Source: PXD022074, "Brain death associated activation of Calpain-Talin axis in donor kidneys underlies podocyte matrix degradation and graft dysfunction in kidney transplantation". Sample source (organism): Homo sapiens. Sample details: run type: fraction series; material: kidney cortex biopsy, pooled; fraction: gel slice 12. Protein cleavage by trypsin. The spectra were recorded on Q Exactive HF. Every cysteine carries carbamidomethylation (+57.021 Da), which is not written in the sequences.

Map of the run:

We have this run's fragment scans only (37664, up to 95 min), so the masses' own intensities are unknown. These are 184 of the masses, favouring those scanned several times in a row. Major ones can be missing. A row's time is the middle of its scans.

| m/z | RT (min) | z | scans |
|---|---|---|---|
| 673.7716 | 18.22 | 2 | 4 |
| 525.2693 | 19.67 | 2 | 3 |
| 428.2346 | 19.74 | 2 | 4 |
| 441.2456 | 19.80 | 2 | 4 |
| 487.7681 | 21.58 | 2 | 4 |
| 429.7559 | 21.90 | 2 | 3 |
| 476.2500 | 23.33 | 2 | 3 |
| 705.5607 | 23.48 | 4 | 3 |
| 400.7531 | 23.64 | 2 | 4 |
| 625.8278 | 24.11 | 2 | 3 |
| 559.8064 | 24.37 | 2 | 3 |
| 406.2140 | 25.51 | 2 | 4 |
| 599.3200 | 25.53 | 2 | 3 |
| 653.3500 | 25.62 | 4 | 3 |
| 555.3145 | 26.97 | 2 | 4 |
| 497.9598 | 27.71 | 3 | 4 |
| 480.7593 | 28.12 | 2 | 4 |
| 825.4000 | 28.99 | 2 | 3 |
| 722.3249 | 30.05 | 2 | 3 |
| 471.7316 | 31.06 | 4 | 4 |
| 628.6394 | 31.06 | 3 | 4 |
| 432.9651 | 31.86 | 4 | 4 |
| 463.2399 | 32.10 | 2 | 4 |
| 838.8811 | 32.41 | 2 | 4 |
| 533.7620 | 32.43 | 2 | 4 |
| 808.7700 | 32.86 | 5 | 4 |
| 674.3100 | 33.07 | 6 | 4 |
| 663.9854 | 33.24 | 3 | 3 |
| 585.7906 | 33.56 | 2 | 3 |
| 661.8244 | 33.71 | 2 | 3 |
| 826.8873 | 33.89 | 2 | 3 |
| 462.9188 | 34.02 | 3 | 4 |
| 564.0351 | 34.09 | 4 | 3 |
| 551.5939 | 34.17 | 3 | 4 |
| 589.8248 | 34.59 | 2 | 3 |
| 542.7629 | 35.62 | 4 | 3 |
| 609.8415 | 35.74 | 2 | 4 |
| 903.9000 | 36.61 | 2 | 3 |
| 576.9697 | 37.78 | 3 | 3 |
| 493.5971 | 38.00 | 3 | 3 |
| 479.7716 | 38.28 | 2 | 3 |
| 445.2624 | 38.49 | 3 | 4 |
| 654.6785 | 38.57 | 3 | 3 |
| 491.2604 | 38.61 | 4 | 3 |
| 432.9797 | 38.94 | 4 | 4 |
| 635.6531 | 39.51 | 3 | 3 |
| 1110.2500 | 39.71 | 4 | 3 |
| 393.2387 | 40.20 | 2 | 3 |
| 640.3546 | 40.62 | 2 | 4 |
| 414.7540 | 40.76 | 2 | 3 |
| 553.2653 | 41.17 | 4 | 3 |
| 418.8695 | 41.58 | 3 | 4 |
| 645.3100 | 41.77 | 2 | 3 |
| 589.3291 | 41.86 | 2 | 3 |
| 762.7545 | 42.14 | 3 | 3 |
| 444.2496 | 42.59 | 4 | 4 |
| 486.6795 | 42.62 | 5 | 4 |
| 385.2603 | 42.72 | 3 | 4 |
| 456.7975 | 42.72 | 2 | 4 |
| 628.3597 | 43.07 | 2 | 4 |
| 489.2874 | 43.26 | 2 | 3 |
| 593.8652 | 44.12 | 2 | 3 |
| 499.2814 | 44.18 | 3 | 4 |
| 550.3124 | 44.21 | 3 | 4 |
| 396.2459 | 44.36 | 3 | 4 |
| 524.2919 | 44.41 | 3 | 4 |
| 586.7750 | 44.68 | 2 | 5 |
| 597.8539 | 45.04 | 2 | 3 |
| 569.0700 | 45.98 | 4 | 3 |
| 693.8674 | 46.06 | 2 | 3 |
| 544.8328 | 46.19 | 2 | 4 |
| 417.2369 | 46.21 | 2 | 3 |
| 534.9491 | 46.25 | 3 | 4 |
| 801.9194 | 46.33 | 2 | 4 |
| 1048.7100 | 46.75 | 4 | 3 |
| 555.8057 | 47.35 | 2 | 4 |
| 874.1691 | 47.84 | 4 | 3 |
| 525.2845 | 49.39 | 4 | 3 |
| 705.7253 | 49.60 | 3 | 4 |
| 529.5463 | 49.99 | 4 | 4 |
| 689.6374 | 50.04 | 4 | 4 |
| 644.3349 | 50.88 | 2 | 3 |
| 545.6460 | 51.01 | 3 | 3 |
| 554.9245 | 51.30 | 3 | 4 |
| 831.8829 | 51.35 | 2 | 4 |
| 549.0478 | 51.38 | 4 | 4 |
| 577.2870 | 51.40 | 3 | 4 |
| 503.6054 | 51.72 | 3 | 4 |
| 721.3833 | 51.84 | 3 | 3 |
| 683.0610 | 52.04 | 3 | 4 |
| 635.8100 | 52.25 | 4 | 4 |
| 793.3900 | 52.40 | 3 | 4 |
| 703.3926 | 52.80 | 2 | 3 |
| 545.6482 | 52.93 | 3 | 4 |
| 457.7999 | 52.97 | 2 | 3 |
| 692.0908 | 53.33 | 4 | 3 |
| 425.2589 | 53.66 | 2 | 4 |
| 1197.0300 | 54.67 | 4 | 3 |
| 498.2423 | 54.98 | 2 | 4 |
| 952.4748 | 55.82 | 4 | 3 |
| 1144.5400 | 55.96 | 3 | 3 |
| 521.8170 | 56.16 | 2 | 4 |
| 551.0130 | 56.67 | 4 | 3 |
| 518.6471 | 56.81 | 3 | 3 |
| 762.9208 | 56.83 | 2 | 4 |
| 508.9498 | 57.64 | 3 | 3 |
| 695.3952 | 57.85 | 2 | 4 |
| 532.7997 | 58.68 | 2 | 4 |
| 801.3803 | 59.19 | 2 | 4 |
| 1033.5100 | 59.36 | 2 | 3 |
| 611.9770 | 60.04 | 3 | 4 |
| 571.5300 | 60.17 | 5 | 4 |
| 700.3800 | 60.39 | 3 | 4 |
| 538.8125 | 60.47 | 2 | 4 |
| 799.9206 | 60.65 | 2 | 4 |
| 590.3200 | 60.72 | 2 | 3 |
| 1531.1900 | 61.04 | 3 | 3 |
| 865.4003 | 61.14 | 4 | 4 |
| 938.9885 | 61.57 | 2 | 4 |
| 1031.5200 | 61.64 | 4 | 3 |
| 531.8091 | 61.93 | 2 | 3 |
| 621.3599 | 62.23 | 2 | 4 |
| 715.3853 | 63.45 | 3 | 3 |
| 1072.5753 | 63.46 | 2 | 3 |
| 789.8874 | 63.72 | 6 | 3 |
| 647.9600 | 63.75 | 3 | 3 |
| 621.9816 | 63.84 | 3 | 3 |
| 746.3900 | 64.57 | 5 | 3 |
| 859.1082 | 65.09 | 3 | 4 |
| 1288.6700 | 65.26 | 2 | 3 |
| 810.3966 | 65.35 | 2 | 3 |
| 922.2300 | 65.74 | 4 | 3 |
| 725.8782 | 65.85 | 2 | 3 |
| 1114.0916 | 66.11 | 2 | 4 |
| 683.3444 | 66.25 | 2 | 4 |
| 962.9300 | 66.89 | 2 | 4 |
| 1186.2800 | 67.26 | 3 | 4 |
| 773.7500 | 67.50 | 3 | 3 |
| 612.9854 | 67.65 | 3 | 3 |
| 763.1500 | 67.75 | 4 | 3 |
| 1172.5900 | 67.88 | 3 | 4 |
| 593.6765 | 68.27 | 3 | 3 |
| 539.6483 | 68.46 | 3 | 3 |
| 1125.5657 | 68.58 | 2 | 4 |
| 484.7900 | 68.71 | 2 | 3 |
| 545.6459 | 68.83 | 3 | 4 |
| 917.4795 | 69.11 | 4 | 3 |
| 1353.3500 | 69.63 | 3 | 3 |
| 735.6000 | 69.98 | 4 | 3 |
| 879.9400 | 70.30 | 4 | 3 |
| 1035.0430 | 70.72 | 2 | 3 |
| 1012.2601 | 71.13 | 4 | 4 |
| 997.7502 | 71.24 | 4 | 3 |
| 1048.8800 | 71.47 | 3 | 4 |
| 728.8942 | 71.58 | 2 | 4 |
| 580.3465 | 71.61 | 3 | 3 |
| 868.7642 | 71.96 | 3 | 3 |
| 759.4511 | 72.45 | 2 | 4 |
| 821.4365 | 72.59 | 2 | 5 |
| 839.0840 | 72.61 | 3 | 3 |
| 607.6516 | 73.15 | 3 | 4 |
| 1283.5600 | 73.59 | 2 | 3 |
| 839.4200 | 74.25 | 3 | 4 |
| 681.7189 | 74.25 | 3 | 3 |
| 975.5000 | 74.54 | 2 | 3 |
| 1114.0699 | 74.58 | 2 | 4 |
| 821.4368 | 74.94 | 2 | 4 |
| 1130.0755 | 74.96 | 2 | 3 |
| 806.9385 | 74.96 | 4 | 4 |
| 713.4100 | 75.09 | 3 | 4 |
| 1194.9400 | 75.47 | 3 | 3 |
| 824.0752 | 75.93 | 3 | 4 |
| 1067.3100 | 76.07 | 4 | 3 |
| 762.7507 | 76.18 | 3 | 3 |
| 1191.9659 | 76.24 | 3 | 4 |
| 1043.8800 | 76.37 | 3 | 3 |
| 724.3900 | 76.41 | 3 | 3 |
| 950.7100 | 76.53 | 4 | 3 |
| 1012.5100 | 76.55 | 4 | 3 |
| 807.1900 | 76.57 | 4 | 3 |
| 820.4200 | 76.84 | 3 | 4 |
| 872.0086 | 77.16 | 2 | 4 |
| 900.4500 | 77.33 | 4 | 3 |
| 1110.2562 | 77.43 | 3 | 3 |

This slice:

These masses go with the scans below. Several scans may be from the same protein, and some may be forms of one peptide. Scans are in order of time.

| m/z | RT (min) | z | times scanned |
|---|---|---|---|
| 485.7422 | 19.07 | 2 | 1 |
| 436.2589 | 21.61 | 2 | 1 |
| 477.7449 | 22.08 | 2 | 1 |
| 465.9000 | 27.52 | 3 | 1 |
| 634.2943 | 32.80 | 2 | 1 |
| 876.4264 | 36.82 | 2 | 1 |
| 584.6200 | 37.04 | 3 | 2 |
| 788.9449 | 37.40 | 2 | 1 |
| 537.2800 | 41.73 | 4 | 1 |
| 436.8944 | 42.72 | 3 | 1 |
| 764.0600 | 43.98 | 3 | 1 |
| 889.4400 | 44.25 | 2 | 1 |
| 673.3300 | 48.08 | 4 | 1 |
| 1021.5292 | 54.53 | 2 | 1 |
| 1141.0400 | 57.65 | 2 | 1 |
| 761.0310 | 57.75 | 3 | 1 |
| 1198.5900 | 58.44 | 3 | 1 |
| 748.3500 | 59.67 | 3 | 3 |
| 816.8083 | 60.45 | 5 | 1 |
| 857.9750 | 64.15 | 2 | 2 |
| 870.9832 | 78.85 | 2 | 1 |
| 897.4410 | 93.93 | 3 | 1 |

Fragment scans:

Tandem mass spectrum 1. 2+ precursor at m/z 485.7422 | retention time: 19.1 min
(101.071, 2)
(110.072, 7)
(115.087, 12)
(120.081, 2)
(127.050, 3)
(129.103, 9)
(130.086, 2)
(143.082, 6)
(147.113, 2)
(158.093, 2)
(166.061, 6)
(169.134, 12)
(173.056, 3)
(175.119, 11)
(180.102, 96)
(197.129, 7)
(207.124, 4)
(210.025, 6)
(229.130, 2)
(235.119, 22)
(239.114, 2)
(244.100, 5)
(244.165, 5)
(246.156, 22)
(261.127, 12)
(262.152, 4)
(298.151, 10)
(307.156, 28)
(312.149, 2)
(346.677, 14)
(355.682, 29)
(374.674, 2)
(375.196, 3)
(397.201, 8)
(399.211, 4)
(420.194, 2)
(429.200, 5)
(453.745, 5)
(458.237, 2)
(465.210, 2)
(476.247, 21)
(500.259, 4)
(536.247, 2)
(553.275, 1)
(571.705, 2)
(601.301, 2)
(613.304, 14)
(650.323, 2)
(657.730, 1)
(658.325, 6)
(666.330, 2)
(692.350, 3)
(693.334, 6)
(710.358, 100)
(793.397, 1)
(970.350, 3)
What it could be:
1. IM[+15.9949]PHTEAR, 99%
Fragment matches: 110.072 is imm(H), 158.093 is y1-17, 175.119 is y1, 197.129 is b2-64, 207.124 is internal PH-28, 229.130 is y2-17, 235.119 is internal PH, 239.114 is b4-18(2+), 246.156 is y2, 261.127 is b2, 298.151 is y5-18(2+), 307.156 is y5(2+), 346.677 is y6-18(2+), 355.682 is y6(2+), 375.196 is y3, 397.201 is y7-64(2+), 420.194 is y7-18(2+), 429.200 is y7(2+), 453.745 is precursor-64(2+), 458.237 is y4-18, 465.210 is internal PHTE, 476.247 is y4, 536.247 is internal PHTEA, 613.304 is y5, 692.350 is y6-18, 693.334 is y6-17, 710.358 is y6, 793.397 is y7-64

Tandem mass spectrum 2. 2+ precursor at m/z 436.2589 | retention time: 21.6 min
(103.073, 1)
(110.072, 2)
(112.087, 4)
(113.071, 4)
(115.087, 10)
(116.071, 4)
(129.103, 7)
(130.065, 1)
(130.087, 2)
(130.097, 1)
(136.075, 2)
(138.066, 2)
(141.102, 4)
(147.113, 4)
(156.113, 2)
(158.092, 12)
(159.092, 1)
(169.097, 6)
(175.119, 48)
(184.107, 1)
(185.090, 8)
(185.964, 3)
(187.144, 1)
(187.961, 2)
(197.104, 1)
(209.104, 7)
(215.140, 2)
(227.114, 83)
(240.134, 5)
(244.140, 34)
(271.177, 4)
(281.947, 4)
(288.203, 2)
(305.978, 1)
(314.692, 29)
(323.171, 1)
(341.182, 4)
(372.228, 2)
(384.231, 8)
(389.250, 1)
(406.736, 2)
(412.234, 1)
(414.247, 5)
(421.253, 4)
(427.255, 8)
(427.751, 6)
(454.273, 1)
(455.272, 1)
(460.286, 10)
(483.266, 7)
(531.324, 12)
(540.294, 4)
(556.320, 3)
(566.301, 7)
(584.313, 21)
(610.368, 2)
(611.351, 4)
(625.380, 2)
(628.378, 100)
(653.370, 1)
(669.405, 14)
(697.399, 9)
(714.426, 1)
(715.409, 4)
What it could be:
1. SRPAATLR, 99%
Fragment matches: 112.087 is imm(R-17), 141.102 is internal PA-28, 158.092 is y1-17, 169.097 is internal PA, 175.119 is y1, 187.144 is internal TL-28, 215.140 is internal TL, 227.114 is b2-17, 240.134 is internal PAA, 244.140 is b2, 271.177 is y2-17, 288.203 is y2, 314.692 is y6(2+), 341.182 is internal PAAT, 372.228 is y3-17, 384.231 is y7-17(2+), 389.250 is y3, 412.234 is b4, 427.255 is precursor-18(2+), 455.272 is a5, 460.286 is y4, 483.266 is b5, 531.324 is y5, 556.320 is a6, 566.301 is b6-18, 584.313 is b6, 610.368 is y6-18, 611.351 is y6-17, 628.378 is y6, 669.405 is a7, 697.399 is b7

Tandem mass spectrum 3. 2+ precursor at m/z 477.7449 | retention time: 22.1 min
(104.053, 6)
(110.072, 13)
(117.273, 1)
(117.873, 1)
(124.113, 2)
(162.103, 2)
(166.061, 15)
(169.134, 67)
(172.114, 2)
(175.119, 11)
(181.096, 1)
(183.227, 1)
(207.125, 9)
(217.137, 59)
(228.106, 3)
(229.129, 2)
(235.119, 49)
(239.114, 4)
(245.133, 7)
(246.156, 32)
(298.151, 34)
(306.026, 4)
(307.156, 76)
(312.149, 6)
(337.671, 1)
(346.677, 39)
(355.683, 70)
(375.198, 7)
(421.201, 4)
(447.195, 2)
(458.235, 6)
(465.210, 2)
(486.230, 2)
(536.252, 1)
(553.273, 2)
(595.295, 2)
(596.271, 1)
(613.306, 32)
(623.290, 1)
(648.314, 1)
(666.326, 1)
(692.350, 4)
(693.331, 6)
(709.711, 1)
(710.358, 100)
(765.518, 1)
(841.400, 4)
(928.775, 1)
Relative to scan 1, the neutral mass is about 15.99 Da lighter. The peaks in common include scan 1's y1, y2, y3, y5, y5(2+), y6 and y6(2+). Shifted by that mass, divided by the ion's charge: scan 1's b2 to 245.133, y7(2+) to 421.201.
What it could be:
1. IMPHTEAR, 99%
Fragment matches: 104.053 is imm(M), 110.072 is imm(H), 175.119 is y1, 207.125 is internal PH-28, 217.137 is a2, 229.129 is y2-17, 235.119 is internal PH, 239.114 is internal HT, 245.133 is b2, 246.156 is y2, 298.151 is y5-18(2+), 307.156 is y5(2+), 346.677 is y6-18(2+), 355.683 is y6(2+), 375.198 is y3, 421.201 is y7(2+), 458.235 is y4-18, 465.210 is internal PHTE, 595.295 is y5-18, 613.306 is y5, 692.350 is y6-18, 693.331 is y6-17, 710.358 is y6, 841.400 is y7

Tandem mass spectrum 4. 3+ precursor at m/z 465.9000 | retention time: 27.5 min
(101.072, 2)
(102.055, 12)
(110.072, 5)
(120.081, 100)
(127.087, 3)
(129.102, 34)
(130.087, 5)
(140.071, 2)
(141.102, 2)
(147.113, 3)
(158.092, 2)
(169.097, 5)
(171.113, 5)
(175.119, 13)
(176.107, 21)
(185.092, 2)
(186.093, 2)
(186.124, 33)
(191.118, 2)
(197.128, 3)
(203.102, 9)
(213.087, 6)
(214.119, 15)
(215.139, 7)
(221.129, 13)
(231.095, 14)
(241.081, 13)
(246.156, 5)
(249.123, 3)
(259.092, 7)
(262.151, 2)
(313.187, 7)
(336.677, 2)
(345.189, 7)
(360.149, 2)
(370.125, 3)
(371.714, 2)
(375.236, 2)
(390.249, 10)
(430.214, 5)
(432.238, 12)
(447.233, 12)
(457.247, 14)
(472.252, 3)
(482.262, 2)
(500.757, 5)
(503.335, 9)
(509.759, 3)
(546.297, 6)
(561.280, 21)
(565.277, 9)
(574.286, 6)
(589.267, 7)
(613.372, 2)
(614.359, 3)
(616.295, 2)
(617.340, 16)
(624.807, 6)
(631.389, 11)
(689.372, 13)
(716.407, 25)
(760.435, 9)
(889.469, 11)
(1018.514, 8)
What it could be:
1. FTEEEEQLSRK, 90%
Fragment matches: 101.072 is imm(Q), 102.055 is imm(E), 120.081 is imm(F), 129.102 is y1-18, 130.087 is y1-17, 147.113 is y1, 221.129 is a2, 249.123 is b2, 360.149 is b3-18, 371.714 is y6-18(2+), 390.249 is y3, 500.757 is y8-18(2+), 503.335 is y4, 509.759 is y8(2+), 565.277 is y9-18(2+), 574.286 is y9(2+), 613.372 is y5-18, 614.359 is y5-17, 616.295 is b10-18(2+), 624.807 is y10(2+), 631.389 is y5, 760.435 is y6, 889.469 is y7, 1018.514 is y8

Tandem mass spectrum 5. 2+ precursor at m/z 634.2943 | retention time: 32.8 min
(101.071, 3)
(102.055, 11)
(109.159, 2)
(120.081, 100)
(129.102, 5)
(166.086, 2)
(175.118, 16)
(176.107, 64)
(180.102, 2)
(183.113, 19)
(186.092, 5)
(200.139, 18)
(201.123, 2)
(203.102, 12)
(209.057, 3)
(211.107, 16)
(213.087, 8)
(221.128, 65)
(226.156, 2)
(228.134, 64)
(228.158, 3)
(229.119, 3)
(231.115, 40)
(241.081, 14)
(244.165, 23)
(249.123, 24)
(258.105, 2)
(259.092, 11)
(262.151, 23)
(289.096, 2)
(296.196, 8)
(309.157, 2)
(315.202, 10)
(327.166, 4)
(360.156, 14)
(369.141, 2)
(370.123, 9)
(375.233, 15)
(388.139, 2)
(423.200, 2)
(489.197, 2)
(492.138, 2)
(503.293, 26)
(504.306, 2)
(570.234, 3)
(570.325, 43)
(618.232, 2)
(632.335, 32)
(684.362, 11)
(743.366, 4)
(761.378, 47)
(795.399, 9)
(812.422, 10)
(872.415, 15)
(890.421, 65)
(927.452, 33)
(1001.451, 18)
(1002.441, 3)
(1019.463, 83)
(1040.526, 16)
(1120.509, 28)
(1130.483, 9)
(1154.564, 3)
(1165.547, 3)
Compared with scan 4, the neutral mass is about 128.10 Da lighter. The peaks in common include scan 4's b2. Moved by the same mass: scan 4's y3 to 262.151 (y2 here), y4 to 375.233 (y3 here), y5 to 503.293 (y4 here), y6 to 632.335 (y5 here), y7 to 761.378 (y6 here).
What it could be:
1. FTEEEEQLSR, 99%
Fragment matches: 101.071 is imm(Q), 102.055 is imm(E), 120.081 is imm(F), 175.118 is y1, 183.113 is internal LS-18, 201.123 is internal LS, 221.128 is a2, 231.115 is b2-18, 241.081 is internal EE-18, 249.123 is b2, 259.092 is internal EE, 262.151 is y2, 360.156 is b3-18, 375.233 is y3, 489.197 is b4-18, 503.293 is y4, 632.335 is y5, 743.366 is y6-18, 761.378 is y6, 872.415 is y7-18, 890.421 is y7, 1001.451 is y8-18, 1002.441 is y8-17, 1019.463 is y8, 1120.509 is y9

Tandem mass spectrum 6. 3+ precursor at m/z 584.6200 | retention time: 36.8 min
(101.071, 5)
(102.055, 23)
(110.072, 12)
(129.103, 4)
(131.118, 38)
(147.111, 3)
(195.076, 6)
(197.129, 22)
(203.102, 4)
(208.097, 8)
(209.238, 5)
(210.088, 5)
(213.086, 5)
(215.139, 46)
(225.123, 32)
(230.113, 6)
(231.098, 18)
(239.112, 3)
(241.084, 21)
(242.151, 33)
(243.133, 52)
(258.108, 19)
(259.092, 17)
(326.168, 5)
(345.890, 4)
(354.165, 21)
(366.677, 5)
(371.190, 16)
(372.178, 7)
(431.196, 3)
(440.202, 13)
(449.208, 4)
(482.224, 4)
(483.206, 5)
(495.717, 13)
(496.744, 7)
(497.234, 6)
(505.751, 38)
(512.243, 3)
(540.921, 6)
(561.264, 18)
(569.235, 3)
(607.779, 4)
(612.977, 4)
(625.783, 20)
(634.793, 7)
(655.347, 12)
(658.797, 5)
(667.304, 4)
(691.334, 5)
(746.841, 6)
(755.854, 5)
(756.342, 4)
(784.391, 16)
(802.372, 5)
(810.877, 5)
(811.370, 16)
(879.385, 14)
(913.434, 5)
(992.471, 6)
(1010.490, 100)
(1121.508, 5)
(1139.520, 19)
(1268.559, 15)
What it could be:
1. IQELEEPEERHTEL, 99%
Fragment matches: 101.071 is imm(Q), 102.055 is imm(E), 110.072 is imm(H), 203.102 is internal TE-28, 213.086 is internal TE-18, 225.123 is b2-17, 230.113 is internal QE-28, 231.098 is internal TE, 239.112 is internal HT, 241.084 is internal EE-18, 242.151 is b2, 243.133 is y2-18, 258.108 is internal QE, 259.092 is internal EE, 354.165 is b3-17, 371.190 is b3, 372.178 is internal ELE, 496.744 is y8-18(2+), 497.234 is y8-17(2+), 505.751 is y8(2+), 512.243 is internal PEER, 561.264 is y9-18(2+), 625.783 is y10-18(2+), 634.793 is y10(2+), 655.347 is y5, 691.334 is y11(2+), 746.841 is y12-18(2+), 755.854 is y12(2+), 784.391 is y6, 802.372 is b13-17(2+), 810.877 is b13(2+), 811.370 is y13-17(2+), 913.434 is y7, 992.471 is y8-18, 1010.490 is y8, 1121.508 is y9-18, 1139.520 is y9, 1268.559 is y10

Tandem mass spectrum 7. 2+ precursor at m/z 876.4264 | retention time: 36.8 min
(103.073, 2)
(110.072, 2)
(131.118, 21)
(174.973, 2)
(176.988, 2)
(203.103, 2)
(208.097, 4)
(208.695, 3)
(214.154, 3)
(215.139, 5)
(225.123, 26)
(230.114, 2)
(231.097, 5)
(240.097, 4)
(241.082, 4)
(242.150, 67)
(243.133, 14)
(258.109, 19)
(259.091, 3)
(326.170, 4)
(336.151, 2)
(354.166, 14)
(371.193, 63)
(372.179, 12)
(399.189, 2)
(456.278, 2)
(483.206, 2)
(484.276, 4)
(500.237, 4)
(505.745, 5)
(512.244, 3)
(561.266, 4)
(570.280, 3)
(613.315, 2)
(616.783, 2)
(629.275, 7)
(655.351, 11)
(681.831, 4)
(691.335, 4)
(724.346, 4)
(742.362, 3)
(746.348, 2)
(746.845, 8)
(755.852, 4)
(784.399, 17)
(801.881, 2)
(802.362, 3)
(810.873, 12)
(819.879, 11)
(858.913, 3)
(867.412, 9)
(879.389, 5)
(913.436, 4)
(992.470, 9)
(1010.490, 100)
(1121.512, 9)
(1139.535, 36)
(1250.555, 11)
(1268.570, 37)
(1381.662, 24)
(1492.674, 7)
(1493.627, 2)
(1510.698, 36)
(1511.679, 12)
The same neutral mass as scan 6, in a different charge state and at about the same time. Shared peaks include scan 6's y6, y7, y8, y8(2+), y9, y10, y11(2+) and y12(2+).
What it could be:
1. IQELEEPEERHTEL, 99%
Fragment matches: 110.072 is imm(H), 203.103 is internal TE-28, 214.154 is a2, 225.123 is b2-17, 230.114 is internal QE-28, 231.097 is internal TE, 240.097 is internal QE-18, 241.082 is internal EE-18, 242.150 is b2, 243.133 is y2-18, 258.109 is internal QE, 259.091 is internal EE, 354.166 is b3-17, 371.193 is b3, 372.179 is internal ELE, 456.278 is a4, 484.276 is b4, 500.237 is internal QELE, 505.745 is y8(2+), 512.244 is internal PEER, 561.266 is y9-18(2+), 570.280 is y9(2+), 613.315 is b5, 655.351 is y5, 691.335 is y11(2+), 724.346 is b6-18, 742.362 is b6, 746.348 is b12(2+), 746.845 is y12-18(2+), 755.852 is y12(2+), 784.399 is y6, 801.881 is b13-18(2+), 802.362 is b13-17(2+), 810.873 is b13(2+), 819.879 is y13(2+), 867.412 is precursor-18(2+), 913.436 is y7, 992.470 is y8-18, 1010.490 is y8, 1121.512 is y9-18, 1139.535 is y9, 1250.555 is y10-18, 1268.570 is y10, 1381.662 is y11, 1492.674 is y12-18, 1510.698 is y12

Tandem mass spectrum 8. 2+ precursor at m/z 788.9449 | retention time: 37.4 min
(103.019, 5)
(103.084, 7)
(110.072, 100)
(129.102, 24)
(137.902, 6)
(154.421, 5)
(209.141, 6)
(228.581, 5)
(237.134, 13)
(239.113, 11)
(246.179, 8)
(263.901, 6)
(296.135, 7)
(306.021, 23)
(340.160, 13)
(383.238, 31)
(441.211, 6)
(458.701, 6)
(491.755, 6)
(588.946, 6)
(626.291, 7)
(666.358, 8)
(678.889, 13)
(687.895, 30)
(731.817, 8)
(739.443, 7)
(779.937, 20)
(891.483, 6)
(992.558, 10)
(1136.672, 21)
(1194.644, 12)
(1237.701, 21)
What it could be:
1. TTHTGQVLGSLVHVK, 99%
Fragment matches: 110.072 is imm(H), 129.102 is y1-18, 209.141 is internal VH-28, 237.134 is internal VH, 239.113 is internal TH, 246.179 is y2, 296.135 is internal HTG, 340.160 is b3, 383.238 is y3, 441.211 is b4, 491.755 is b10(2+), 626.291 is b6, 666.358 is b13(2+), 678.889 is y13-18(2+), 687.895 is y13(2+), 739.443 is y7, 779.937 is precursor-18(2+), 1136.672 is y11, 1194.644 is b12

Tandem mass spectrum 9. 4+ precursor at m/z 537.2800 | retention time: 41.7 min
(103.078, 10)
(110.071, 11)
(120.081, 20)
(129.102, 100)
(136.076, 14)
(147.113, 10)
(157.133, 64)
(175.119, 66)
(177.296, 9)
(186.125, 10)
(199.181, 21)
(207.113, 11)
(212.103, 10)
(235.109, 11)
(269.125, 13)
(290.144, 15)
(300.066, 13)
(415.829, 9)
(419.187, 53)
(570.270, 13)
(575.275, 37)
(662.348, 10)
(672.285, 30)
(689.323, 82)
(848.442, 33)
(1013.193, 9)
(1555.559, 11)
What it could be: unknown

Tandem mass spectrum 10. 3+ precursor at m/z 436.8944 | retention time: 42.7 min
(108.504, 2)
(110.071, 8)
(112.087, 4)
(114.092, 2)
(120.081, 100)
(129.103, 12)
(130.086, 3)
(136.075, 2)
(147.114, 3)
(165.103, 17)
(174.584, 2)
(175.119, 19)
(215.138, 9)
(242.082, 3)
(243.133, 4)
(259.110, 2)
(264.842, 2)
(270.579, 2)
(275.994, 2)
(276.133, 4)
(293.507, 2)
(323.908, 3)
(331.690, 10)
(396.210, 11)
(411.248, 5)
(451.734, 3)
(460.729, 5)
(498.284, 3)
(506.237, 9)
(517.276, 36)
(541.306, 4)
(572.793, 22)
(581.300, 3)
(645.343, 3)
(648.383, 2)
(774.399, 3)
What it could be:
1. FQLEEFSPRR, 99%
Fragment matches: 112.087 is imm(R-17), 120.081 is imm(F), 175.119 is y1, 215.138 is internal LE-28, 243.133 is internal LE, 259.110 is b2-17, 276.133 is b2, 331.690 is y5(2+), 396.210 is y6(2+), 411.248 is y3-17, 451.734 is y7-18(2+), 460.729 is y7(2+), 498.284 is y4-17, 517.276 is y8(2+), 572.793 is y9-17(2+), 581.300 is y9(2+), 645.343 is y5-17, 774.399 is y6-17

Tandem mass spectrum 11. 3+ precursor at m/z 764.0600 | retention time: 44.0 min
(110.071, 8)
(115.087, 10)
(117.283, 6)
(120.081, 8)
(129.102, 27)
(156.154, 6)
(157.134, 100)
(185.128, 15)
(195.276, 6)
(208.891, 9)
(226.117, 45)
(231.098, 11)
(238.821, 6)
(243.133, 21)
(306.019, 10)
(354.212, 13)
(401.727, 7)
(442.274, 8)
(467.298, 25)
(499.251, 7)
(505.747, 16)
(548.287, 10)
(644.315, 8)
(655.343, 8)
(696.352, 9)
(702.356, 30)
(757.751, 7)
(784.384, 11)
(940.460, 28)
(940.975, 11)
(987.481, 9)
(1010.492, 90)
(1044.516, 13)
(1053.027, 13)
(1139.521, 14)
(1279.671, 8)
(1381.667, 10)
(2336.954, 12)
What it could be:
1. ALPQKIQELEEPEERHTEL at M+1, 90%
Fragment matches: 110.071 is imm(H), 157.134 is a2, 185.128 is b2, 226.117 is internal PQ, 231.098 is internal TE, 243.133 is y2-18, 354.212 is internal PQK, 467.298 is internal LPQK, 499.251 is y4, 505.747 is y8(2+), 655.343 is y5, 702.356 is y17(3+), 784.384 is y6, 940.460 is y15(2+), 1010.492 is y8, 1044.516 is y17-17(2+), 1053.027 is y17(2+), 1139.521 is y9, 1279.671 is b11, 1381.667 is y11

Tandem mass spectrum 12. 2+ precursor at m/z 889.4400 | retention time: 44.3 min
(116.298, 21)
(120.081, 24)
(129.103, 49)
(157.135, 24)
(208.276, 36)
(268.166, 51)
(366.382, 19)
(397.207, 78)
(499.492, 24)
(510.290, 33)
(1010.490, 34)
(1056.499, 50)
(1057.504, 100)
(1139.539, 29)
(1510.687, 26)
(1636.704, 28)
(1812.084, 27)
What it could be:
1. [+26.0157]-IQELEEPEERHTEL, 40%
2. something else, 60%
Fragment matches: 268.166 is b2, 397.207 is b3, 510.290 is b4, 1010.490 is y8, 1139.539 is y9, 1510.687 is y12

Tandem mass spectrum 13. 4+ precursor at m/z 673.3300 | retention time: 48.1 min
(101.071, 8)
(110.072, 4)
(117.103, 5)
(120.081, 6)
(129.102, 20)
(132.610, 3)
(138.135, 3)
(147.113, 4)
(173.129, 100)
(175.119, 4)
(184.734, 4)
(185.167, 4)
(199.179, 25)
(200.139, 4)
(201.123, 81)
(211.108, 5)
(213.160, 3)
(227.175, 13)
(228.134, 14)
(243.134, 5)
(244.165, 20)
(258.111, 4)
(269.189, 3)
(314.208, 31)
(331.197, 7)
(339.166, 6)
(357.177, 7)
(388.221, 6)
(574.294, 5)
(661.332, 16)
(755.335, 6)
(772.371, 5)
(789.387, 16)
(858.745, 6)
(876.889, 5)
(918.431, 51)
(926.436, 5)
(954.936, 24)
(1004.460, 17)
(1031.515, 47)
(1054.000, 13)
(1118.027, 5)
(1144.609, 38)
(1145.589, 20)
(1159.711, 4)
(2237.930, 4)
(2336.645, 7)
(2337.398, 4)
What it could be:
1. VQEVQVVGVKDDRMGEEICACIR, 90%
Fragment matches: 101.071 is imm(Q), 175.119 is y1, 200.139 is a2, 211.108 is b2-17, 228.134 is b2, 339.166 is b3-18, 357.177 is b3, 755.335 is y12(2+), 876.889 is y14(2+), 926.436 is y15(2+), 954.936 is y16(2+), 1004.460 is y17(2+), 1054.000 is y18(2+), 1118.027 is y19(2+)
Probably co-isolated: TVIIEQSWGSPK, 2+, precursor 672.86. Ions: 147.113 is y1, 201.123 is b2, 244.165 is y2, 314.208 is b3, 331.197 is y3, 388.221 is y4, 574.294 is y5, 661.332 is y6, 789.387 is y7, 918.431 is y8, 1031.515 is y9

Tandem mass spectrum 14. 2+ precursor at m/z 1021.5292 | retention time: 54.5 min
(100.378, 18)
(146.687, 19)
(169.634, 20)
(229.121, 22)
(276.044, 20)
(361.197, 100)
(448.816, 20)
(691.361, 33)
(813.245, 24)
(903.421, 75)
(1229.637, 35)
What it could be:
1. EVLASEAILNVPDKSDWR, 90%
Fragment matches: 229.121 is b2, 361.197 is y2, 691.361 is y5, 903.421 is y7, 1229.637 is y10

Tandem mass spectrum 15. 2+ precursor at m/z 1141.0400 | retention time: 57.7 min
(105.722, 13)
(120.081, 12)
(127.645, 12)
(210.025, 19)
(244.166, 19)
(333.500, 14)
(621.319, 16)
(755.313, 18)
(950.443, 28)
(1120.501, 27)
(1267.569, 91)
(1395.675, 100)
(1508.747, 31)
What it could be:
1. SFFGGNYIKFTEEEEQLSR, 90%
Fragment matches: 120.081 is imm(F), 755.313 is b7-18, 950.443 is y16(2+), 1120.501 is y9, 1267.569 is y10, 1508.747 is y12

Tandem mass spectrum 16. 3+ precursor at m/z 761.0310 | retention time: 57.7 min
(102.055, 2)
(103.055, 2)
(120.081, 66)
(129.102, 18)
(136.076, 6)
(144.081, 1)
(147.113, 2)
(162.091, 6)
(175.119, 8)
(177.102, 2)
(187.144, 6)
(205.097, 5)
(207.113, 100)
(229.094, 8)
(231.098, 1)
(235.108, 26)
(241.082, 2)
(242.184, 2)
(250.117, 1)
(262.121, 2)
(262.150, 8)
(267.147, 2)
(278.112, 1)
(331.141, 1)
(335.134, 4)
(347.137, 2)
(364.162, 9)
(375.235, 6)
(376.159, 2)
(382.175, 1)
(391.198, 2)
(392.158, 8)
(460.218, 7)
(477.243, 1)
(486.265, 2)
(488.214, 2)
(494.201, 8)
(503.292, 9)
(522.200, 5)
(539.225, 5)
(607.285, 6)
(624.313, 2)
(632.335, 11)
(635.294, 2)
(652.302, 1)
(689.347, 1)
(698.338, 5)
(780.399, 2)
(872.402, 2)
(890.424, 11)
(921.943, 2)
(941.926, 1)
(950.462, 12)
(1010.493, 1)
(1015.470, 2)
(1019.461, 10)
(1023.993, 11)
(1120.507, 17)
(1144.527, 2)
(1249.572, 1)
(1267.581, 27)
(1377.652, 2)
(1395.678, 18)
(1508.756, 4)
The same neutral mass as scan 15, in a different charge state and at about the same time. Recurring here: that scan's y9, y10, y12 and y16(2+).
What it could be:
1. SFFGGNYIKFTEEEEQLSR, 99%
Fragment matches: 102.055 is imm(E), 120.081 is imm(F), 136.076 is imm(Y), 175.119 is y1, 177.102 is internal FG-28, 205.097 is internal FG, 207.113 is a2, 229.094 is internal GGN, 231.098 is internal TE, 235.108 is b2, 242.184 is internal IK, 250.117 is internal NY-28, 262.150 is y2, 278.112 is internal NY, 335.134 is internal GNY, 364.162 is b3-18, 375.235 is y3, 376.159 is internal FGGN, 382.175 is b3, 391.198 is internal NYI, 392.158 is internal GGNY, 486.265 is y4-17, 503.292 is y4, 632.335 is y5, 698.338 is y11(2+), 872.402 is y7-18, 890.424 is y7, 921.943 is y15(2+), 950.462 is y16(2+), 1015.470 is y17-17(2+), 1019.461 is y8, 1023.993 is y17(2+), 1120.507 is y9, 1144.527 is b10-17, 1249.572 is y10-18, 1267.581 is y10, 1377.652 is y11-18, 1395.678 is y11, 1508.756 is y12

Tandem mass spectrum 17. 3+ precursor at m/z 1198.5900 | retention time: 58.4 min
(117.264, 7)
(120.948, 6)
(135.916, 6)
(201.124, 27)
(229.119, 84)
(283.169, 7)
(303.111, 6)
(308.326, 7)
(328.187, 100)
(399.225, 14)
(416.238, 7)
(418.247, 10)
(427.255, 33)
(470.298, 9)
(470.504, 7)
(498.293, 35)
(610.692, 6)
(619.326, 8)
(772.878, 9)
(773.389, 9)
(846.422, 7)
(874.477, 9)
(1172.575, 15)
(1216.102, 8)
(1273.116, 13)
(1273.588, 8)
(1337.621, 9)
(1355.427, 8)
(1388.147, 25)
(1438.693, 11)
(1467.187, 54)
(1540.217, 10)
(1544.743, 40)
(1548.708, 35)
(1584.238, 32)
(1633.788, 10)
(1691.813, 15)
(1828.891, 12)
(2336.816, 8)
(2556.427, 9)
What it could be:
1. DLVVAYGTTENSPVTFAHFPEDTVEQKAESVGR, 99%
Fragment matches: 201.124 is a2, 229.119 is b2, 328.187 is b3, 418.247 is y4, 427.255 is b4, 470.298 is a5, 498.293 is b5, 772.878 is y14(2+), 846.422 is y15(2+), 874.477 is y8, 1172.575 is y21(2+), 1216.102 is y22(2+), 1273.116 is y23(2+), 1337.621 is y24(2+), 1388.147 is y25(2+), 1438.693 is y26(2+), 1467.187 is y27(2+), 1540.217 is y28-17(2+), 1544.743 is y14, 1548.708 is y28(2+), 1584.238 is y29(2+), 1633.788 is y30(2+), 1691.813 is y15, 1828.891 is y16

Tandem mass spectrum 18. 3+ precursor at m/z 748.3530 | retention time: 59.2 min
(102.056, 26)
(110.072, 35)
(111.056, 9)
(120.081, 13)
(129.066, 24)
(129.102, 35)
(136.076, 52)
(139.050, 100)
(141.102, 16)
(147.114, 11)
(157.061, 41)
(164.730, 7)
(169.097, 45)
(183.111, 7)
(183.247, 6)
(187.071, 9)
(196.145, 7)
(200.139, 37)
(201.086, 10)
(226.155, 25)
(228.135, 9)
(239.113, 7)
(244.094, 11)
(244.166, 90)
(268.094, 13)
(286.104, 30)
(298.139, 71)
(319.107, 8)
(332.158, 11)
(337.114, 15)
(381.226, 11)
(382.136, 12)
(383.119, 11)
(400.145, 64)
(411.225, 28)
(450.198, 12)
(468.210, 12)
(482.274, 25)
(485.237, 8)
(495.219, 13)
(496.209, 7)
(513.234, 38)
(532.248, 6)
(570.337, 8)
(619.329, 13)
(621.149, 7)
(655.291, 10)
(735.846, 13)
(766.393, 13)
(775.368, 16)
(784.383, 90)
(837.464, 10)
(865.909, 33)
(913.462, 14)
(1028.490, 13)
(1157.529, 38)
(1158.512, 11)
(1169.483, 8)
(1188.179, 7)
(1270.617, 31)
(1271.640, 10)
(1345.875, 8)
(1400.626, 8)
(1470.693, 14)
What it could be:
1. [+42.0106]-GGENIYPAELEDFFHTHPK, 70%
2. something else, 30%
Fragment matches: 102.056 is imm(E), 110.072 is imm(H), 120.081 is imm(F), 129.066 is a2, 129.102 is y1-18, 136.076 is imm(Y), 139.050 is b2-18, 141.102 is internal PA-28, 147.114 is y1, 157.061 is b2, 169.097 is internal PA, 187.071 is internal GE, 200.139 is internal NI-28, 201.086 is internal AE, 226.155 is y2-18, 228.135 is internal NI, 239.113 is internal HT, 244.094 is internal EN, 244.166 is y2, 268.094 is b3-18, 286.104 is b3, 298.139 is internal PAE, 332.158 is internal YPA, 381.226 is y3, 382.136 is b4-18, 383.119 is b4-17, 400.145 is b4, 411.225 is internal PAEL, 482.274 is y4, 485.237 is a5, 495.219 is b5-18, 496.209 is b5-17, 513.234 is b5, 619.329 is y5, 655.291 is internal PAELED, 735.846 is y12(2+), 766.393 is y6, 775.368 is y13-18(2+), 784.383 is y13(2+), 865.909 is y14(2+), 913.462 is y7, 1028.490 is y8, 1157.529 is y9, 1270.617 is y10, 1470.693 is y12

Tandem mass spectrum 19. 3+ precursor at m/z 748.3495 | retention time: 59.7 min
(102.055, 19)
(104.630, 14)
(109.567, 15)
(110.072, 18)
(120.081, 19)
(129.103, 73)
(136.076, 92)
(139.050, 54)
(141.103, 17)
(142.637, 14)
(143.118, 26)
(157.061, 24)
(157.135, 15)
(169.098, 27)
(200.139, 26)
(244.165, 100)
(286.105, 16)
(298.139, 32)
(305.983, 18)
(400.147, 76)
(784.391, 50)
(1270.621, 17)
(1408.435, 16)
What it could be:
1. [+42.0106]-GGENIYPAELEDFFHTHPK, 35%
2. something else, 65%
Fragment matches: 102.055 is imm(E), 110.072 is imm(H), 120.081 is imm(F), 129.103 is y1-18, 136.076 is imm(Y), 139.050 is b2-18, 141.103 is internal PA-28, 157.061 is b2, 169.098 is internal PA, 244.165 is y2, 286.105 is b3, 298.139 is internal PAE, 400.147 is b4, 1270.621 is y10

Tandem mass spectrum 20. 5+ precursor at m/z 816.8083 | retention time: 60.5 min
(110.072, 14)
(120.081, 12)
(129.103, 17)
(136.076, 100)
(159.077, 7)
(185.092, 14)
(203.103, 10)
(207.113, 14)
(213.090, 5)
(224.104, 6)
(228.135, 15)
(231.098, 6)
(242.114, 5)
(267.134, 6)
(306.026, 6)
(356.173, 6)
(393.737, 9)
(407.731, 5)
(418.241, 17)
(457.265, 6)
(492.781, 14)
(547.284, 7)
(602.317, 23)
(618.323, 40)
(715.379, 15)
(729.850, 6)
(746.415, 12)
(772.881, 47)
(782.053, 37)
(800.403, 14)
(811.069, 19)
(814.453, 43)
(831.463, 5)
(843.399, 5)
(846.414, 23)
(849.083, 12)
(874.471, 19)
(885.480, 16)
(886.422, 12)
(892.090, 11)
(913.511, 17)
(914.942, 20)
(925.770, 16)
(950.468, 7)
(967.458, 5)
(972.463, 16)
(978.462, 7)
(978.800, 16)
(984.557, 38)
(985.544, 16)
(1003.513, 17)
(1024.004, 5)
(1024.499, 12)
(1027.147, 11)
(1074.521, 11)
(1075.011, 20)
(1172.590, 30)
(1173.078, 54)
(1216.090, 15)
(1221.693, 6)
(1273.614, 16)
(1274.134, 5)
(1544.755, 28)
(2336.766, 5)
Compared with scan 17, the neutral mass is about 486.26 Da heavier. The peaks in common include that scan's y4, y8, y14, y14(2+), y15(2+), y21(2+) and y22(2+). Shifted by that mass: that scan's b2 to 715.379 (b6 here), b3 to 814.453 (b7 here), b4 to 913.511 (b8 here), b5 to 984.557 (b9 here).
What it could be:
1. INMKDLVVAYGTTENSPVTFAHFPEDTVEQKAESVGR, 99%
Fragment matches: 110.072 is imm(H), 120.081 is imm(F), 136.076 is imm(Y), 159.077 is internal GT, 185.092 is internal SP, 203.103 is internal TT, 228.135 is b2, 231.098 is internal TE, 356.173 is internal FAH, 407.731 is b7(2+), 418.241 is y4, 457.265 is b8(2+), 492.781 is b9(2+), 547.284 is y5, 602.317 is y11(2+), 618.323 is y6, 715.379 is b6, 746.415 is y7, 772.881 is y14(2+), 782.053 is y21(3+), 811.069 is y22(3+), 814.453 is b7, 846.414 is y15(2+), 849.083 is y23(3+), 874.471 is y8, 892.090 is y24(3+), 913.511 is b8, 914.942 is y16(2+), 925.770 is y25(3+), 950.468 is y17(2+), 978.462 is y27(3+), 978.800 is y27(3+) M+1, 984.557 is b9, 1003.513 is y9, 1024.004 is y18(2+), 1024.499 is y18(2+) M+1, 1074.521 is y19(2+), 1172.590 is y21(2+), 1216.090 is y22(2+), 1544.755 is y14

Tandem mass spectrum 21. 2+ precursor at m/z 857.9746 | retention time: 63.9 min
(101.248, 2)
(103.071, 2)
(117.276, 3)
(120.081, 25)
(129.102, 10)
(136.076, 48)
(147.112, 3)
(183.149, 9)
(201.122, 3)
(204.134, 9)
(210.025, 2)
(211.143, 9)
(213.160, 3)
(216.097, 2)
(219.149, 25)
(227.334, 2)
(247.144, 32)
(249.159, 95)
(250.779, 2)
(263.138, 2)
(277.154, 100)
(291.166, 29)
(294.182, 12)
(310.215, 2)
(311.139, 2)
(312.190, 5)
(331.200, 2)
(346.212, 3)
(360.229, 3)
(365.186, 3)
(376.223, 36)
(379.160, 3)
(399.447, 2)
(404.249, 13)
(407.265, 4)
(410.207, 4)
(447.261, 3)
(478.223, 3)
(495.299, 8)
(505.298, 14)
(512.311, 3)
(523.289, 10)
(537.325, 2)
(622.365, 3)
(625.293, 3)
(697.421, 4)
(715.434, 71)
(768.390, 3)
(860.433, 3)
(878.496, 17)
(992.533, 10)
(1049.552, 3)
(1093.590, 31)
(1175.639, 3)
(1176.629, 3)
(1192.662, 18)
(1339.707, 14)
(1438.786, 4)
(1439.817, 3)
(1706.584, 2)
What it could be:
1. YIVFVTNYPLTISGK, 99%
Fragment matches: 120.081 is imm(F), 129.102 is y1-18, 136.076 is imm(Y), 147.112 is y1, 183.149 is internal PL-28, 201.122 is internal VT, 204.134 is y2, 211.143 is internal PL, 213.160 is internal IV, 216.097 is internal TN, 219.149 is internal VF-28, 247.144 is internal VF, 249.159 is a2, 277.154 is b2, 291.166 is y3, 294.182 is internal PLT-18, 312.190 is internal PLT, 346.212 is internal VFV, 360.229 is internal IVF, 376.223 is b3, 379.160 is internal TNY, 404.249 is y4, 447.261 is internal VFVT, 495.299 is a4, 505.298 is y5, 512.311 is internal PLTIS, 523.289 is b4, 622.365 is b5, 697.421 is y7-18, 715.434 is y7, 878.496 is y8, 992.533 is y9, 1093.590 is y10, 1175.639 is y11-17, 1192.662 is y11, 1339.707 is y12, 1438.786 is y13

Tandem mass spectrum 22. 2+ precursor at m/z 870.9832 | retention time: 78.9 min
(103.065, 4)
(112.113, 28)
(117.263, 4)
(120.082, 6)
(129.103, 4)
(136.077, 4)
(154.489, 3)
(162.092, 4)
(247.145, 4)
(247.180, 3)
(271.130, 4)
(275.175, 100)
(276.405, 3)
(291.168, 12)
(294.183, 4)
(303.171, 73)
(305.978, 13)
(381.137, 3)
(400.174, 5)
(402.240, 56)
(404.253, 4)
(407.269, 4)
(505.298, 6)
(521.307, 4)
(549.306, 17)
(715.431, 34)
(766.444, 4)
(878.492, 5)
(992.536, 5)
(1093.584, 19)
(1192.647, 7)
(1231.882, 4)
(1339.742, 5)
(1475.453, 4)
Against scan 21, the neutral mass is about 26.02 Da heavier. Recurring here: scan 21's y3, y4, y5, y7, y8, y9, y10 and y11. Moved by the same mass: scan 21's b2 to 303.171, b3 to 402.240, b4 to 549.306.
What it could be:
1. [+26.0157]-YIVFVTNYPLTISGK, 90%
Fragment matches: 120.082 is imm(F), 129.103 is y1-18, 136.077 is imm(Y), 162.092 is a1, 247.145 is internal VF, 275.175 is a2, 291.168 is y3, 303.171 is b2, 402.240 is b3, 404.253 is y4, 505.298 is y5, 549.306 is b4, 715.431 is y7, 878.492 is y8, 992.536 is y9, 1093.584 is y10, 1192.647 is y11, 1339.742 is y12

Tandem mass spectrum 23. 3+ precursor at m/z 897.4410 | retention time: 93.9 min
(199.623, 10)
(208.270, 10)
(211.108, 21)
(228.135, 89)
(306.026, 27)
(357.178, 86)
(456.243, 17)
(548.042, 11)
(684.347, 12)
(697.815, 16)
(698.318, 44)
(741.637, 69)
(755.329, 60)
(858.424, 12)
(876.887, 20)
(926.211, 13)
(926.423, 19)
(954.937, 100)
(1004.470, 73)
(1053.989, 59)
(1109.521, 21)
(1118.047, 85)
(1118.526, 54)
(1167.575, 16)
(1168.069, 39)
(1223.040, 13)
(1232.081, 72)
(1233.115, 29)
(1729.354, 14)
The same neutral mass as scan 13, at another charge, but 46 min later. The peaks in common include that scan's b3, y12(2+), y14(2+), y15(2+), y16(2+), y17(2+), y18(2+) and y19(2+).
What it could be:
1. VQEVQVVGVKDDRMGEEICACIR, 90%
Fragment matches: 211.108 is b2-17, 228.135 is b2, 357.178 is b3, 456.243 is b4, 697.815 is y11(2+), 755.329 is y12(2+), 876.887 is y14(2+), 926.423 is y15(2+), 954.937 is y16(2+), 1004.470 is y17(2+), 1053.989 is y18(2+), 1109.521 is y19-17(2+), 1118.047 is y19(2+), 1167.575 is y20(2+), 1168.069 is y20(2+) M+1, 1232.081 is y21(2+)

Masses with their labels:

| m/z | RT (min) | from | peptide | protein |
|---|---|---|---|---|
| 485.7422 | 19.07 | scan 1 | IM[+15.9949]PHTEAR | ACSF2 |
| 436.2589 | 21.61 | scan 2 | SRPAATLR | CADM4 |
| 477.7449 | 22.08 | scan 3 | IMPHTEAR | ACSF2 |
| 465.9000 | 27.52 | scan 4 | FTEEEEQLSRK | CES2 |
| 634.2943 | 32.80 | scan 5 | FTEEEEQLSR | CES2 |
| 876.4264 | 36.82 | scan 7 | IQELEEPEERHTEL | CES2 |
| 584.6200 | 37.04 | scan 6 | IQELEEPEERHTEL | CES2 |
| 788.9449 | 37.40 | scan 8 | TTHTGQVLGSLVHVK | CES2 |
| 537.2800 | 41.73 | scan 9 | unknown | - |
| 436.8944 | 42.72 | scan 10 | FQLEEFSPRR | CADM4 |
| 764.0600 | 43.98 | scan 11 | ALPQKIQELEEPEERHTEL at M+1 | CES2 |
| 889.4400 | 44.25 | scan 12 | [+26.0157]-IQELEEPEERHTEL (only a guess) | CES2, if the peptide is right |
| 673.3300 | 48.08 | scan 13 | VQEVQVVGVKDDRMGEEICACIR | ACSF2 |
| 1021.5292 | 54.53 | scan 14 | EVLASEAILNVPDKSDWR | CWF19L1 |
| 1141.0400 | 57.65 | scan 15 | SFFGGNYIKFTEEEEQLSR | CES2 |
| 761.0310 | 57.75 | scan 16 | SFFGGNYIKFTEEEEQLSR | CES2 |
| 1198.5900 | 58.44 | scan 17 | DLVVAYGTTENSPVTFAHFPEDTVEQKAESVGR | ACSF2 |
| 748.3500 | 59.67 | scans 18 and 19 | [+42.0106]-GGENIYPAELEDFFHTHPK (uncertain) | ACSF2, if the peptide is right |
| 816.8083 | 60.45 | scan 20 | INMKDLVVAYGTTENSPVTFAHFPEDTVEQKAESVGR | ACSF2 |
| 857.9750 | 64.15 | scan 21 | YIVFVTNYPLTISGK | ACSF2 |
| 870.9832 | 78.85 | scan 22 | [+26.0157]-YIVFVTNYPLTISGK | ACSF2 |
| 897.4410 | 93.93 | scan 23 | VQEVQVVGVKDDRMGEEICACIR | ACSF2 |

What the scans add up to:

- Scans 1, 3, 13, 17, 20, 21, 22 and 23: 5 peptides of Medium-chain acyl-CoA ligase ACSF2, mitochondrial (ACSF2, Q96CM8). These scans cover residues 399-443, 535-557 and 585-599 of its 615 residues. Scans 18 and 19 may belong here too.
- Scans 2 and 10: 2 peptides of Cell adhesion molecule 4 (CADM4, Q8NFZ8). These scans cover residues 77-86 and 150-157 of its 388 residues.
- Scans 4, 5, 6, 7, 8, 11, 15 and 16: 6 peptides of Cocaine esterase (CES2, O00748). These scans cover residues 35-49, 467-486 and 541-559 of its 559 residues. Scan 12 may belong here too.